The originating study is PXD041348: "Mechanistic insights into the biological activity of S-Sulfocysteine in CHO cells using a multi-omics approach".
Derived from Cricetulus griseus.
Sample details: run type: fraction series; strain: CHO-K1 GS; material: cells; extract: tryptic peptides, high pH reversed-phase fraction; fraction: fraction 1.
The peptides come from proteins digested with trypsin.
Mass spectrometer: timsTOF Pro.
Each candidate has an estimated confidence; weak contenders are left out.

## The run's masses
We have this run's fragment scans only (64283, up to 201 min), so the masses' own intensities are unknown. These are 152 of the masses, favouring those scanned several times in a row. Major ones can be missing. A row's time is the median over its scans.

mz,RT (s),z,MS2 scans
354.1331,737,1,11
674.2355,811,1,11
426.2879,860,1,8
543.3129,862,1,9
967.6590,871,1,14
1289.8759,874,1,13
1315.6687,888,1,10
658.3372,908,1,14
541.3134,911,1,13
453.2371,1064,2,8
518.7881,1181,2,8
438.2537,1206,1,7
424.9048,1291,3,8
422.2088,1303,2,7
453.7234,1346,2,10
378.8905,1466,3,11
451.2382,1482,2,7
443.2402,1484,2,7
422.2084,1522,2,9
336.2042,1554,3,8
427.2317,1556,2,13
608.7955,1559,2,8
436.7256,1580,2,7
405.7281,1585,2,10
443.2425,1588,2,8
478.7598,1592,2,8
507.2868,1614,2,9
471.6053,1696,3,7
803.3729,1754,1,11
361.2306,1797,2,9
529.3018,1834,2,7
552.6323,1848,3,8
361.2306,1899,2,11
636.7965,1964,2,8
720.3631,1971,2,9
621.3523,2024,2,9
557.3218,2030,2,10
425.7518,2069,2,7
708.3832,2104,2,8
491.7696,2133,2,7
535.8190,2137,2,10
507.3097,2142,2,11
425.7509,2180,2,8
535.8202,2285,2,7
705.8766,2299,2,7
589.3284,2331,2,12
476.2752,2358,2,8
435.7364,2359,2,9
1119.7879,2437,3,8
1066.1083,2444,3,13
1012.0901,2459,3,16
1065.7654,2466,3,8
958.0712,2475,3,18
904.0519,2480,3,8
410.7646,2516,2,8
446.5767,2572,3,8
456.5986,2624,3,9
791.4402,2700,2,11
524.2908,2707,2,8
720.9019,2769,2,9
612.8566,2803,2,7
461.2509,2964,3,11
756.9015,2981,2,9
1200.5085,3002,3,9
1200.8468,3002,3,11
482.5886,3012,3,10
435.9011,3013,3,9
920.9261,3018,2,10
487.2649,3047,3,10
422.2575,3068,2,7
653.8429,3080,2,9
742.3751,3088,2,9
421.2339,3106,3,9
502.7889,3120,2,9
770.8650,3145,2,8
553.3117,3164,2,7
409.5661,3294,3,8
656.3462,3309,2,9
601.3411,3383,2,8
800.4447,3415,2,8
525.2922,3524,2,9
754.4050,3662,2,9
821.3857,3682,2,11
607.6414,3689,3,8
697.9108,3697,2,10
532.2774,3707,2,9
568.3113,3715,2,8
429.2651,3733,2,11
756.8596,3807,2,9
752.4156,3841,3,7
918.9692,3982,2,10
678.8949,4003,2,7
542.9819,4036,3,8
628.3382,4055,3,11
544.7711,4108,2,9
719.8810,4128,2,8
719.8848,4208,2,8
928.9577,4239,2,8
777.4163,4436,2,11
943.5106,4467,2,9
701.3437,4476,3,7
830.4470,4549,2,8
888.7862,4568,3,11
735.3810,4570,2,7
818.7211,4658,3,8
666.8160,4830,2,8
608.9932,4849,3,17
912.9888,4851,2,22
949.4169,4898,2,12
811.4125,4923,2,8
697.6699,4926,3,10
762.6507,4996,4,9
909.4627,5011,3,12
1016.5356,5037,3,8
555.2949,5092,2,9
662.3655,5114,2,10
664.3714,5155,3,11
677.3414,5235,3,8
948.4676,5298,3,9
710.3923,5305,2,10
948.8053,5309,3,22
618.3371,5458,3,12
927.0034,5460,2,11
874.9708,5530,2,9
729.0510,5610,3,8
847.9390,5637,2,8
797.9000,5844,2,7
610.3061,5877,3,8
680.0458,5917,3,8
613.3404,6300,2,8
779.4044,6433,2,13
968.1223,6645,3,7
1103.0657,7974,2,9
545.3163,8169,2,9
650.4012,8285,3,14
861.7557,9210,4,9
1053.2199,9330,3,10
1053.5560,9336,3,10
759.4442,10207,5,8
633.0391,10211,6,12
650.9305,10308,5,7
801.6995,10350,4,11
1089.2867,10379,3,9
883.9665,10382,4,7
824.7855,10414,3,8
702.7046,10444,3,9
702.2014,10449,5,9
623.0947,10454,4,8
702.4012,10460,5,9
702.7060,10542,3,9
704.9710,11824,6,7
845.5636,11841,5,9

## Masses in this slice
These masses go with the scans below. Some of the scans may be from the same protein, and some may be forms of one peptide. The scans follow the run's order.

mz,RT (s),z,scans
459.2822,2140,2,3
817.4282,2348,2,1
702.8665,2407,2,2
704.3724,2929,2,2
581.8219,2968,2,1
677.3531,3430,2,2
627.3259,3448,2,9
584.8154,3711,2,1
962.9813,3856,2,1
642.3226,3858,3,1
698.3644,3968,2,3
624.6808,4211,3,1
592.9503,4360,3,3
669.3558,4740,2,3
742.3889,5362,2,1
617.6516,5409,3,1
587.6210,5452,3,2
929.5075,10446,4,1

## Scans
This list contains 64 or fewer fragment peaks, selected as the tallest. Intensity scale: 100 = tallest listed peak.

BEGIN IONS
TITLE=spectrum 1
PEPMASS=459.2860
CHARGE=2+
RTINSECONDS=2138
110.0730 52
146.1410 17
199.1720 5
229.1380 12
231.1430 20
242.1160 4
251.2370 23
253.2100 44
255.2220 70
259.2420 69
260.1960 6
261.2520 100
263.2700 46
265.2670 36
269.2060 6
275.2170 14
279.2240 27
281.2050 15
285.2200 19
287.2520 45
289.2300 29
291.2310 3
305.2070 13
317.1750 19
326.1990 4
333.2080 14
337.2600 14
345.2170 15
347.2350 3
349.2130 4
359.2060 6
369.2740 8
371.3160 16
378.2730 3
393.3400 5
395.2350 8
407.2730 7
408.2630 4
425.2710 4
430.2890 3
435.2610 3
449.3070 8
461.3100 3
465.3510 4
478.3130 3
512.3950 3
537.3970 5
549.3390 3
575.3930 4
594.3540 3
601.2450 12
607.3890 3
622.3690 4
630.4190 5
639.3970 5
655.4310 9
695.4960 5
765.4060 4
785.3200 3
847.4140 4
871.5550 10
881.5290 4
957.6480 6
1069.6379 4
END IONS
Annotation: no ion series assigned
Possible peptides: none found

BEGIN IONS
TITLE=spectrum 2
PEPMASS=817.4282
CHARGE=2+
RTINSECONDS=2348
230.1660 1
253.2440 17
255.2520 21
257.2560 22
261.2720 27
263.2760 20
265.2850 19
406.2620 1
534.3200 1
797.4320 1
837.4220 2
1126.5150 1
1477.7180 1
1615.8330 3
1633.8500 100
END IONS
Annotation: b1 406.2620, b2 534.3200, y5 797.4320, b5 837.4220, b8 1126.5150, p 1633.8500
Possible peptides:
- (+304.21)-TQTSDSSDGK(+304.21), 0.90
Protein: Biorientation of chromosomes in cell division protein 1 (H671_1g2864, A0A061IIC1)

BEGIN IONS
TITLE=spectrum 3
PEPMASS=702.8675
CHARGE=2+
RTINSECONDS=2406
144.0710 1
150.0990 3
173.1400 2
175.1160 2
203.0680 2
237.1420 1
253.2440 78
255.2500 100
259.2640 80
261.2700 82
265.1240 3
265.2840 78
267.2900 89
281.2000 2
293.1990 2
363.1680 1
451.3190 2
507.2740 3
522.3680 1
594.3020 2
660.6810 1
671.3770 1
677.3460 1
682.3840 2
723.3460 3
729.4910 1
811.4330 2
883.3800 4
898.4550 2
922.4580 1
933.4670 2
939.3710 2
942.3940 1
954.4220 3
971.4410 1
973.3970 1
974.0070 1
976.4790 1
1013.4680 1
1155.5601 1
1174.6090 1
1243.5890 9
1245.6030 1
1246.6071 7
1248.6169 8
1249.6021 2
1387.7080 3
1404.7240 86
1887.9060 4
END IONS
Annotation: y1 451.3190, b2 507.2740, b3 594.3020, y3 682.3840, b4 723.3460, y4 811.4330, b5 883.3800, y5 898.4550, b6 954.4220, p 1404.7240
Possible peptides:
- (+304.21)-SDSEC(+57.02)AK(+304.21), 0.60
Protein: RNA-binding protein 39 (Rbm39, G3HAR7), if the peptide is right

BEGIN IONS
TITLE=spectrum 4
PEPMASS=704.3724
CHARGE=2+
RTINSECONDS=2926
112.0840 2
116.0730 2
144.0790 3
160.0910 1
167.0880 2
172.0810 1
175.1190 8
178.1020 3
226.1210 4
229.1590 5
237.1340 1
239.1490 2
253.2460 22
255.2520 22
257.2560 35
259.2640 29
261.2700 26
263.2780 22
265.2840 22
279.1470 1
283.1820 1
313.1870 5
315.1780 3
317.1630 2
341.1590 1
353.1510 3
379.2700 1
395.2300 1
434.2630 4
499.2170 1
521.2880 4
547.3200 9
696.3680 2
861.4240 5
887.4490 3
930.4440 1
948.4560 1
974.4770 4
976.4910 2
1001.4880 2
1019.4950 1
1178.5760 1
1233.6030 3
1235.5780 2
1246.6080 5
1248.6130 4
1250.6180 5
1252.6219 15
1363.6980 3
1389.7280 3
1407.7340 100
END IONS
Annotation: y1 175.1190, b1 434.2630, b2 521.2880, y5 547.3200, b5 861.4240, y8 887.4490, b6-H2O 930.4440, b6 948.4560, y9 974.4770, b7-H2O 1001.4880, b7 1019.4950, p 1407.7340
Possible peptides:
- (+304.21)-ESPQDSAITR, 0.90
Protein: Rab GTPase-activating protein 1 (Rabgap1, A0A8C2LMG0)

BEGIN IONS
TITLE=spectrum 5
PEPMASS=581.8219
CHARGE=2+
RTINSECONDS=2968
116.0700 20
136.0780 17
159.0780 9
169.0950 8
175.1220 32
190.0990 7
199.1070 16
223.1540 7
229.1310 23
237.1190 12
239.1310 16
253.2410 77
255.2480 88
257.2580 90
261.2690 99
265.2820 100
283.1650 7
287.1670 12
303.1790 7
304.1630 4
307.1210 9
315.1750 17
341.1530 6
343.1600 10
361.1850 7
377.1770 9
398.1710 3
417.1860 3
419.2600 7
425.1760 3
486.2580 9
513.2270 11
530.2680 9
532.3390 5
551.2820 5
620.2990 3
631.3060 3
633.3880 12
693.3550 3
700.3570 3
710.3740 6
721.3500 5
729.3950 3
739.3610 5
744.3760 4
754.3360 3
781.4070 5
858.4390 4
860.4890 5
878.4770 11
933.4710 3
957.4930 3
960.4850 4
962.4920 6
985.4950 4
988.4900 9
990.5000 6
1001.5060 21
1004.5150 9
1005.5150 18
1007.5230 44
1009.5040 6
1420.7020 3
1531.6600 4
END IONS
Annotation: y1 175.1220, y2 304.1630, b1 419.2600, y4-NH3 513.2270, b2 532.3390, y5 631.3060, b3 633.3880, y6 744.3760
Possible peptides:
- (+304.21)-NLTPEER, 0.35
Protein: RNA-binding protein 39 (Rbm39, G3HAR7), if the peptide is right

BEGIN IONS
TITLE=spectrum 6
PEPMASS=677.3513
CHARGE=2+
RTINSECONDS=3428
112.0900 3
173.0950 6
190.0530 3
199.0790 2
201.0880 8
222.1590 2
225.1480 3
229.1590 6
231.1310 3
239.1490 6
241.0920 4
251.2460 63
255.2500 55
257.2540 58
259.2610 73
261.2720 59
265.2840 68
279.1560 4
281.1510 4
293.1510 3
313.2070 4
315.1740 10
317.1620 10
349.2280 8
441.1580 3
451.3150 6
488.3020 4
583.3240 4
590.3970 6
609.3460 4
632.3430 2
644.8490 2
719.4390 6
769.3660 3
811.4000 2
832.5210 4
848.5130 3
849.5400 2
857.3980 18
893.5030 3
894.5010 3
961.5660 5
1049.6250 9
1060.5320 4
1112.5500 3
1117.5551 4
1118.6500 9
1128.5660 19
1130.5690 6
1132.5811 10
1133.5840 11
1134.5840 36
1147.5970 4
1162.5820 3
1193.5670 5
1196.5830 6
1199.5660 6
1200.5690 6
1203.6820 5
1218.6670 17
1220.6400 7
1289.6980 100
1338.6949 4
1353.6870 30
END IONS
Annotation: b1 190.0530, b4-CH4SO 441.1580, y1 451.3150, y2-NH3 590.3970, y3-NH3 719.4390, y4-NH3 832.5210, y4 849.5400, y5-NH3 961.5660, y6 1049.6250
Possible peptides:
- (+42.01)-M(+15.99)DAELERK(+304.21), 0.90
Protein: Biliverdin reductase A (Blvra, A0A8C2QCP6)

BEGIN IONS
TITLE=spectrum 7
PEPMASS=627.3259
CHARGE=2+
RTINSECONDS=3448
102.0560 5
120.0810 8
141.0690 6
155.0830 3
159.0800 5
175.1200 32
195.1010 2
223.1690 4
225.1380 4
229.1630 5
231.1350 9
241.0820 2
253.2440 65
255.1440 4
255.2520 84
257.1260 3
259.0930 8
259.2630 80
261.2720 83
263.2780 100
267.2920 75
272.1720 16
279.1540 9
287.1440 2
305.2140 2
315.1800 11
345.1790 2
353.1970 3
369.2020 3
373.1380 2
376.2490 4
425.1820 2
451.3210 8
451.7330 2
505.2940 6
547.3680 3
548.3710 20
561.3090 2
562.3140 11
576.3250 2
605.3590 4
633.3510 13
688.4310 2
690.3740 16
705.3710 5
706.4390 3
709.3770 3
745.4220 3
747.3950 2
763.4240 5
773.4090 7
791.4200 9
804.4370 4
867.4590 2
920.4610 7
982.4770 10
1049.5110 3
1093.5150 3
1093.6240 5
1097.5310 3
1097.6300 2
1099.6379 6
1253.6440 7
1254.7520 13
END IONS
Annotation: E immonium 102.0560, F immonium 120.0810, y1 175.1200, y2-NH3 255.1440, y2 272.1720, cleaved tag 305.2140, b1 376.2490, b4 709.3770, b6 867.4590, b7 982.4770, p 1253.6440
Possible peptides:
- (+304.21)-AGFEASDPR, 0.90
Protein: Transcription initiation factor TFIID subunit 10 (A0A8C2MDI4)

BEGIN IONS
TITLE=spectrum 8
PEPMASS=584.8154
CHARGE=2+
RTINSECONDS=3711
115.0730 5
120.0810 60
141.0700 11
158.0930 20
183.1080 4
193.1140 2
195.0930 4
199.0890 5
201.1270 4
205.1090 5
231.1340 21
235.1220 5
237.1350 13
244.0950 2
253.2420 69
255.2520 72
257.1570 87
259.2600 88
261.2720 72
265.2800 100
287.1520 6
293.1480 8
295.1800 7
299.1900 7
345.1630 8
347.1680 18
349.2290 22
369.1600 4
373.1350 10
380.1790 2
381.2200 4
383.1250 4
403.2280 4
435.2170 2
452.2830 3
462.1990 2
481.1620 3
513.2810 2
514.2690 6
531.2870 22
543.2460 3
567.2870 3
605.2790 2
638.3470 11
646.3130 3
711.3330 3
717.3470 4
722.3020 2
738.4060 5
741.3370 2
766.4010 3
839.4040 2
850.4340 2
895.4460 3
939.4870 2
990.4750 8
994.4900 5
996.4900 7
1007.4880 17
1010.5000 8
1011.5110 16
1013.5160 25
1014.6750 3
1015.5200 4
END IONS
Annotation: F immonium 120.0810, y1-NH3 158.0930, y2-NH3 257.1570, int. DQE 373.1350, y3 403.2280, b1 452.2830, y4-H2O 513.2810, y4 531.2870, b3 638.3470, y5 646.3130, y6 717.3470, a4 738.4060, b4 766.4010, b5 895.4460
Possible peptides:
- (+304.21)-FADQEVR, 0.98
Protein: Phosphatidylinositol 4-phosphate 3-kinase C2 domain-containing subunit alpha (Pik3c2a, A0A8C2LR00)

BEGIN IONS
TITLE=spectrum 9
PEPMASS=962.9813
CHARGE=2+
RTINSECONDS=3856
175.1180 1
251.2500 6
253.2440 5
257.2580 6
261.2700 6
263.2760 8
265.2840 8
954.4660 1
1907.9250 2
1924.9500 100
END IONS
Annotation: y1 175.1180, p-NH3 2+ 954.4660, p 1924.9500
Possible peptides:
- (+304.21)-AGSVSSEDVVGSQENR, 0.60
Protein: Biorientation of chromosomes in cell division protein 1 (H671_1g2864, A0A061IIC1), if the peptide is right

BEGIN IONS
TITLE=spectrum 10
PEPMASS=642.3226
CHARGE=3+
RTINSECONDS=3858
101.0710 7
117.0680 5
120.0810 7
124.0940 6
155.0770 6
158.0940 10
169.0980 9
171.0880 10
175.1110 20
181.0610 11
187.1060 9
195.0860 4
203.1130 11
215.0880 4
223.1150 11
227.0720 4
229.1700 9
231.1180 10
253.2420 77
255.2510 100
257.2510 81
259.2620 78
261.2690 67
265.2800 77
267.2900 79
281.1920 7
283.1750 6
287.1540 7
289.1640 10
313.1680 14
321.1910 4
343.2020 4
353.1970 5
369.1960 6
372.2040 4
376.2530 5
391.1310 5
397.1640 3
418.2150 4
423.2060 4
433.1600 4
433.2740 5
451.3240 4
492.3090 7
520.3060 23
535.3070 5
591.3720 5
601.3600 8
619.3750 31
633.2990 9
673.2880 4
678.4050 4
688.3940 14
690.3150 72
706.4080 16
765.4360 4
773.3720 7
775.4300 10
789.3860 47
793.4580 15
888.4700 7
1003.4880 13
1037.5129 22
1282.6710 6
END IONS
Annotation: Q immonium 101.0710, y1-NH3 158.0940, y2 289.1640, b1 376.2530, b2 433.2740, a3 492.3090, b3 520.3060, b4-H2O 601.3600, b4 619.3750, y5 633.2990, y6-NH3 673.2880, b5-H2O 688.3940, y6 690.3150, b5 706.4080, b6-H2O 775.4300, y7 789.3860, y9 1003.4880, b8 1037.5129
Possible peptides:
- (+304.21)-AGSVSSEDVVGSQENR, 0.99
Protein: Biorientation of chromosomes in cell division protein 1 (H671_1g2864, A0A061IIC1)

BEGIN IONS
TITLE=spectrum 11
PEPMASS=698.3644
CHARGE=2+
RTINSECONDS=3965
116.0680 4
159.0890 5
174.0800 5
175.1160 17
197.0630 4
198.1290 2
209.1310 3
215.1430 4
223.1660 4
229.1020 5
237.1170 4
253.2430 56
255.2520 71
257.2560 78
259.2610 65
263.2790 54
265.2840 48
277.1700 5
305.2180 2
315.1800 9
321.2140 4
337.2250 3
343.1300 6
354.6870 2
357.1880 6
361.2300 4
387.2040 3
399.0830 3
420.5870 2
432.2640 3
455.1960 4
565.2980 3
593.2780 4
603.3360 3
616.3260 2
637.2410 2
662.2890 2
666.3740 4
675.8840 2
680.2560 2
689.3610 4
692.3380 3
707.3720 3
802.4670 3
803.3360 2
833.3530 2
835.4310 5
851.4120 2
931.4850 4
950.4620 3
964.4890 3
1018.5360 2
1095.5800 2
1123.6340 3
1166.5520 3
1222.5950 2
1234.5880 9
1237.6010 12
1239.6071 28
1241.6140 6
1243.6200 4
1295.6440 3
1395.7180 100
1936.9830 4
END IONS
Annotation: y1 175.1160, y4 432.2640, y6 689.3610, b3 707.3720, b4 835.4310, y8 931.4850, b5 964.4890, p 1395.7180
Possible peptides:
- (+304.21)-C(+57.02)EIQEAVSR, 0.90
Protein: Rab GTPase-activating protein 1 (Rabgap1, A0A8C2LMG0)

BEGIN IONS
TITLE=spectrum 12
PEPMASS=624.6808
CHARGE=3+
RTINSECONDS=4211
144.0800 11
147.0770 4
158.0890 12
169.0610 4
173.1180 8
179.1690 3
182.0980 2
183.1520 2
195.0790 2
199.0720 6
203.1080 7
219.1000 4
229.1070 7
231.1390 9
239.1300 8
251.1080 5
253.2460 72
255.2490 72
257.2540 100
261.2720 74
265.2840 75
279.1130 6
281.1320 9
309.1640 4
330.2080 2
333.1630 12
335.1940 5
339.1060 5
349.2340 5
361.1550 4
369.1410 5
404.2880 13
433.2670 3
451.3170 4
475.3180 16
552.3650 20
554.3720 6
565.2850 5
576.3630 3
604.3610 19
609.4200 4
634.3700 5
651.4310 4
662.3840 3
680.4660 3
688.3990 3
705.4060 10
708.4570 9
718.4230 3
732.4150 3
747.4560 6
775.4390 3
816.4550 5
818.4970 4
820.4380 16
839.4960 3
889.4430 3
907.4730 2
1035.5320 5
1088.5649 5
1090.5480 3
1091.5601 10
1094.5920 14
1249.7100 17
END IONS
Annotation: b1 404.2880, y1 451.3170, b2 475.3180, y2 552.3650, a3 576.3630, b3 604.3610, y3 651.4310, b4 705.4060, y4 708.4570, b5 820.4380, b6-H2O 889.4430, b6 907.4730, b7 1035.5320
Possible peptides:
- (+304.21)-VAETDSQEGVTK(+304.21), 0.99
Protein: Biorientation of chromosomes in cell division protein 1 (H671_1g2864, A0A061IIC1)
Probable co-eluting peptide: (+304.21)-ESLLAEQR (2+), giving b3 634.3700, b4 747.4560, y7 816.4550, b5 818.4970

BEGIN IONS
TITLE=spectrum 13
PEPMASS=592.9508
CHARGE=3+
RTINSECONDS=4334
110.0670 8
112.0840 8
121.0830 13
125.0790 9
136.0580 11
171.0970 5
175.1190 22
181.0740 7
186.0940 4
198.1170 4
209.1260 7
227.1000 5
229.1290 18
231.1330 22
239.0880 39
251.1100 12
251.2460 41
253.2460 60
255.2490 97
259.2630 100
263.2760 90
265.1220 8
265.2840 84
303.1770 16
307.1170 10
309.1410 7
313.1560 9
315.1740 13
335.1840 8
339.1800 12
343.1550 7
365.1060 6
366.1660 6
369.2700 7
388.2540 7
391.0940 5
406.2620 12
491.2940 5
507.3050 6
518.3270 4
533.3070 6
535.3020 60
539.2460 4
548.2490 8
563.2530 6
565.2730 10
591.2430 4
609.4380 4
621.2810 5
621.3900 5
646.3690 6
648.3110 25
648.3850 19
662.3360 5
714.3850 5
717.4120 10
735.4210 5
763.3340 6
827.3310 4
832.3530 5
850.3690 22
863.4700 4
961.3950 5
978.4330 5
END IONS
Annotation: y1 175.1190, y2 303.1770, b1 406.2620, a2 507.3050, b2 535.3020, y4-NH3 548.2490, y4 565.2730, y5-CH4SO 648.3110, b3 648.3850, b4-H2O 717.4120, b4 735.4210, y6-CH4SO 763.3340, y6 827.3310, y7-CH4SO 850.3690, b5 863.4700
Possible peptides:
- (+304.21)-TELSQSDM(+15.99)FDQR, 0.99
Protein: Eukaryotic peptide chain release factor subunit 1 (Etf1, A0A9J7FC62)

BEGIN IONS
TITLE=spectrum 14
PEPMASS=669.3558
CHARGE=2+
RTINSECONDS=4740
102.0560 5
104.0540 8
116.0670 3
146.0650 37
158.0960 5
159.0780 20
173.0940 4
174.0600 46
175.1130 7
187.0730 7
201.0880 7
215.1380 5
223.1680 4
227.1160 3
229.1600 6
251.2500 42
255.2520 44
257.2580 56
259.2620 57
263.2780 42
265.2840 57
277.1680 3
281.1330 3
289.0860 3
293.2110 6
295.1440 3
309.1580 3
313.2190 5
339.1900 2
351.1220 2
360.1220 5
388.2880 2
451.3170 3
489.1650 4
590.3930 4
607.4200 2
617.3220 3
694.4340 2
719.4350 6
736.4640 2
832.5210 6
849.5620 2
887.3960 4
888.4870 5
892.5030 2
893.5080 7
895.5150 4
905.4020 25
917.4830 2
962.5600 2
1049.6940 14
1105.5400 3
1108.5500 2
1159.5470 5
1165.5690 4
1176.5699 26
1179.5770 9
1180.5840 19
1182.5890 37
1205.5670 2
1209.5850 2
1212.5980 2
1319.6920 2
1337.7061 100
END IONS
Annotation: E immonium 102.0560, M immonium 104.0540, a1 146.0650, b1 174.0600, b2 289.0860, b3 360.1220, y1 451.3170, b4 489.1650, y2-NH3 590.3930, y2 607.4200, y3-NH3 719.4350, y3 736.4640, y4-NH3 832.5210, b7 887.3960, p 1337.7061
Possible peptides:
- (+42.01)-MDAELERK(+304.21), 0.99
Protein: Biliverdin reductase A (Blvra, A0A8C2QCP6)

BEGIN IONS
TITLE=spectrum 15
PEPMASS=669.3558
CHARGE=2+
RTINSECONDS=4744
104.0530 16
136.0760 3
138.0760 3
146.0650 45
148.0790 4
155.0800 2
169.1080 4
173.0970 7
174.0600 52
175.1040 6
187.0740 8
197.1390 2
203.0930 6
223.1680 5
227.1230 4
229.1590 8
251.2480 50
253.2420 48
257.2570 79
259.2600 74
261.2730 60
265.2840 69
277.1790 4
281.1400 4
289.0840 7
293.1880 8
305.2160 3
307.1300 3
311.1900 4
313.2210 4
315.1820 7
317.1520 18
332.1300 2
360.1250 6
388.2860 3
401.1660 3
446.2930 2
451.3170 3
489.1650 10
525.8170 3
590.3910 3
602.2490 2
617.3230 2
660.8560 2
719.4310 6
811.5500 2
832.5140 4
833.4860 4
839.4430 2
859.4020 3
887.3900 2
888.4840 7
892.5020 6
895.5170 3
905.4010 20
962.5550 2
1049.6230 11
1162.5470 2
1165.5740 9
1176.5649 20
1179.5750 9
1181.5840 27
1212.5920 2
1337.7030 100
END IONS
The same precursor as scan 14 and at about the same time. The peaks in common include scan 14's b1, b2, b3, b4, b7 and y1.
Annotation: M immonium 104.0530, a1 146.0650, b1 174.0600, b2 289.0840, cleaved tag 305.2160, a3 332.1300, b3 360.1250, y1 451.3170, b4 489.1650, y2-NH3 590.3910, b5 602.2490, y3-NH3 719.4310, y4-NH3 832.5140, a7 859.4020, b7 887.3900, y6 1049.6230, p 1337.7030
Possible peptides:
- (+42.01)-MDAELERK(+304.21), 0.99
Protein: Biliverdin reductase A (Blvra, A0A8C2QCP6)

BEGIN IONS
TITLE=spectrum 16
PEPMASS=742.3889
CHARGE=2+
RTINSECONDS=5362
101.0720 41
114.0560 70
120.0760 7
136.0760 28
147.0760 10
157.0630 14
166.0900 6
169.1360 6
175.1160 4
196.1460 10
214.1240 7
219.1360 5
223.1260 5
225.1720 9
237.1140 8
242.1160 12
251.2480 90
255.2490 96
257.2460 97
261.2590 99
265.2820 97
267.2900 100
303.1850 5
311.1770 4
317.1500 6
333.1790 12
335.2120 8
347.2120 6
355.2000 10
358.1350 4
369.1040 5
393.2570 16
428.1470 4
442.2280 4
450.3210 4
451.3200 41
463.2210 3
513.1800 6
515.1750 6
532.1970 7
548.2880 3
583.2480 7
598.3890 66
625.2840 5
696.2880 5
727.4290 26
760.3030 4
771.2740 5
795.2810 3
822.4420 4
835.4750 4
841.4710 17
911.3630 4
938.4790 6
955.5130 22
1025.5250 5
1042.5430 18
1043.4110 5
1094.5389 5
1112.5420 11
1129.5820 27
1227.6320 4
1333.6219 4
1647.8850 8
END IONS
Annotation: Q immonium 101.0720, b1 114.0560, b2 242.1160, b3 355.2000, int. NNE 358.1350, b4 442.2280, y1 451.3200, y2 598.3890, b6-H2O 625.2840, y3 727.4290, y4 841.4710, y5-NH3 938.4790, y5 955.5130, y6-NH3 1025.5250, y6 1042.5430, y7-NH3 1112.5420, y7 1129.5820
Possible peptides:
- (+42.01)-AQISSNNEFK(+304.21), 0.99
Protein: Phosphatidylinositol 4-phosphate 3-kinase C2 domain-containing subunit alpha (Pik3c2a, A0A8C2LR00)

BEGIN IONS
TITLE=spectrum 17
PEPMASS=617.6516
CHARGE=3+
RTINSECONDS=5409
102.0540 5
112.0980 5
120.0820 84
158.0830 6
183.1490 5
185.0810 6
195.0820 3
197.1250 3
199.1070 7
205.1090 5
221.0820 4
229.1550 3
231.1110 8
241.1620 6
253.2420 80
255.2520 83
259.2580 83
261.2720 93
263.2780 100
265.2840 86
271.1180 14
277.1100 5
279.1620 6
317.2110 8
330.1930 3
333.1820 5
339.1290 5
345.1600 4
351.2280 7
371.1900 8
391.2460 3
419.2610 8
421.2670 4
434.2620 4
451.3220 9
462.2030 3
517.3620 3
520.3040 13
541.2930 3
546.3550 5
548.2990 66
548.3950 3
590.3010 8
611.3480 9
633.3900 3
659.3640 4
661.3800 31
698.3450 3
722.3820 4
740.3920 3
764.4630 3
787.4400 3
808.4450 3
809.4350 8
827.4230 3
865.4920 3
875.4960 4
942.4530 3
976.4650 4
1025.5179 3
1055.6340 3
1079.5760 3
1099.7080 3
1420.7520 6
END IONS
Annotation: E immonium 102.0540, F immonium 120.0820, b1 419.2610, y1 451.3220, a2 520.3040, b2 548.2990, y2 611.3480, a3 633.3900, b3 661.3800, y3-H2O 722.3820, y3 740.3920, b4 808.4450, y4 827.4230, y5 942.4530
Possible peptides:
- (+304.21)-NEIFTDSEC(+57.02)K(+304.21), 0.99
Protein: Malonyl-CoA decarboxylase, mitochondrial (Mlycd, A0A3L7HTW1)

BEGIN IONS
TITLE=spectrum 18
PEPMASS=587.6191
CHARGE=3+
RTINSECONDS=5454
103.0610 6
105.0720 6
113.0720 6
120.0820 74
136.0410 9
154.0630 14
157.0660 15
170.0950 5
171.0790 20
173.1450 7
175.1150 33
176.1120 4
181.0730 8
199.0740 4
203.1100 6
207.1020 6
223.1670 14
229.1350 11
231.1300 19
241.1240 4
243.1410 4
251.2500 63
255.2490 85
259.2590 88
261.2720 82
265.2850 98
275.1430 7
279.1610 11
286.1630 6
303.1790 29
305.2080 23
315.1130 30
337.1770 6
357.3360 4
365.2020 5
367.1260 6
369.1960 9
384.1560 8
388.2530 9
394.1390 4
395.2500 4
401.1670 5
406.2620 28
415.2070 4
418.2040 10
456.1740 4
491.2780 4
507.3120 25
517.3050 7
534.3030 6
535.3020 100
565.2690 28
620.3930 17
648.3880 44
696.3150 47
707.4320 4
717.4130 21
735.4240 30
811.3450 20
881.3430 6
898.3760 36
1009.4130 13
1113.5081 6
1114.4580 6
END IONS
Compared with scan 13, the neutral mass is about 16.00 Da lighter. Shared peaks include scan 13's b1, b2, b3, b4, y2 and y4. Shifted by that mass: scan 13's y6 to 811.3450.
Annotation: F immonium 120.0820, y2 303.1790, b1 406.2620, y3 418.2040, a2 507.3120, b2 535.3020, y4 565.2690, a3 620.3930, b3 648.3880, y5 696.3150, b4-H2O 717.4130, b4 735.4240, y6 811.3450, y7-NH3 881.3430, y7 898.3760, y8-NH3 1009.4130
Possible peptides:
- (+304.21)-TELSQSDMFDQR, 0.99
Protein: Eukaryotic peptide chain release factor subunit 1 (Etf1, A0A9J7FC62)

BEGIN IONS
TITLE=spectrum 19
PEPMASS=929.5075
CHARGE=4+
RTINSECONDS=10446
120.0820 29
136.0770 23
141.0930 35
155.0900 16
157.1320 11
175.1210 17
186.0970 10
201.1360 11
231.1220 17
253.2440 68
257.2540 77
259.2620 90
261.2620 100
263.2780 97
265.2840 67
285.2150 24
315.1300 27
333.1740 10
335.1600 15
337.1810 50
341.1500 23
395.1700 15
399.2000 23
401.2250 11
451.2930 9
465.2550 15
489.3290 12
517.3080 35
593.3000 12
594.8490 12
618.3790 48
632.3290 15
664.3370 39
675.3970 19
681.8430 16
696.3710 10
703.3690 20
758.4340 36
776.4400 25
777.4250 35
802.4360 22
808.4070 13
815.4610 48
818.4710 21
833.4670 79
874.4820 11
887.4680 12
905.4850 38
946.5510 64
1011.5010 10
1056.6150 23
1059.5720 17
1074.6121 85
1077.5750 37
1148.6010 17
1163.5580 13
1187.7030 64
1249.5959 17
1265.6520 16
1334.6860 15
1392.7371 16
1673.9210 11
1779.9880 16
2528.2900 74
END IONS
Annotation: F immonium 120.0820, y1 175.1210, int. AAQQ 399.2000, b2 489.3290, y4 517.3080, int. PPAAQQ 593.3000, b3 618.3790, y5 632.3290, b4 675.3970, y6 703.3690, b5-H2O 758.4340, b5 776.4400, y7 802.4360, b6-H2O 815.4610, b6 833.4670, b7 946.5510, b8-H2O 1056.6150, y10-H2O 1059.5720, b8 1074.6121, y10 1077.5750, y11 1148.6010, b9 1187.7030, b15 1779.9880, y25 2528.2900
Possible peptides:
- (+304.21)-LAEGTGLQIPPAAQQALQMSGSLAFGAVADLQTR, 0.90
Protein: RNA-binding protein 39 (Rbm39, G3HAR7)

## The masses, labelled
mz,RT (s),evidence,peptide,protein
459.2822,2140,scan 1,unassigned,-
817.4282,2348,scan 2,(+304.21)-TQTSDSSDGK(+304.21),Biorientation of chromosomes in cell division protein 1 (A0A061IIC1)
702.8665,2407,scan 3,(+304.21)-SDSEC(+57.02)AK(+304.21) (uncertain),"Rbm39, if the peptide is right"
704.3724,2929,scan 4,(+304.21)-ESPQDSAITR,Rabgap1
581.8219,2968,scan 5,(+304.21)-NLTPEER (only a guess),"Rbm39, if the peptide is right"
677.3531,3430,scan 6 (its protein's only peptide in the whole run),(+42.01)-M(+15.99)DAELERK(+304.21),Blvra (rests on one peptide)
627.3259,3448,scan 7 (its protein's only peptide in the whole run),(+304.21)-AGFEASDPR,Transcription initiation factor TFIID subunit 10 (A0A8C2MDI4) (rests on one peptide)
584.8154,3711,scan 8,(+304.21)-FADQEVR,Pik3c2a
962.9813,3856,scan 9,(+304.21)-AGSVSSEDVVGSQENR (uncertain),"Biorientation of chromosomes in cell division protein 1 (A0A061IIC1), if the peptide is right"
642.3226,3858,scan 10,(+304.21)-AGSVSSEDVVGSQENR,Biorientation of chromosomes in cell division protein 1 (A0A061IIC1)
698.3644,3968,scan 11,(+304.21)-C(+57.02)EIQEAVSR,Rabgap1
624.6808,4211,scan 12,(+304.21)-VAETDSQEGVTK(+304.21),Biorientation of chromosomes in cell division protein 1 (A0A061IIC1)
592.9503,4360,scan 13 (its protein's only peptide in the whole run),(+304.21)-TELSQSDM(+15.99)FDQR,Etf1 (rests on one peptide)
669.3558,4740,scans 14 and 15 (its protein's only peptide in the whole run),(+42.01)-MDAELERK(+304.21),Blvra (rests on one peptide)
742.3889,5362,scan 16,(+42.01)-AQISSNNEFK(+304.21),Pik3c2a
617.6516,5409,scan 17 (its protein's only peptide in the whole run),(+304.21)-NEIFTDSEC(+57.02)K(+304.21),Mlycd (rests on one peptide)
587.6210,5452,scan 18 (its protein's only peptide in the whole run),(+304.21)-TELSQSDMFDQR,Etf1 (rests on one peptide)
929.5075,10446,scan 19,(+304.21)-LAEGTGLQIPPAAQQALQMSGSLAFGAVADLQTR,Rbm39

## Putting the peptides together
- Scans 2, 10 and 12: 3 peptides of Biorientation of chromosomes in cell division protein 1 (H671_1g2864, A0A061IIC1). These scans cover residues 466-475, 931-942 and 1691-1706 of its 3067 residues. Scan 9 may belong here too.
- Scans 4 and 11: 2 peptides of Rab GTPase-activating protein 1 (Rabgap1, A0A8C2LMG0). These scans cover residues 245-253 and 594-603 of its 1064 residues.
- Scans 8 and 16: 2 peptides of Phosphatidylinositol 4-phosphate 3-kinase C2 domain-containing subunit alpha (Pik3c2a, A0A8C2LR00). These scans cover residues 2-11 and 950-956 of its 1686 residues.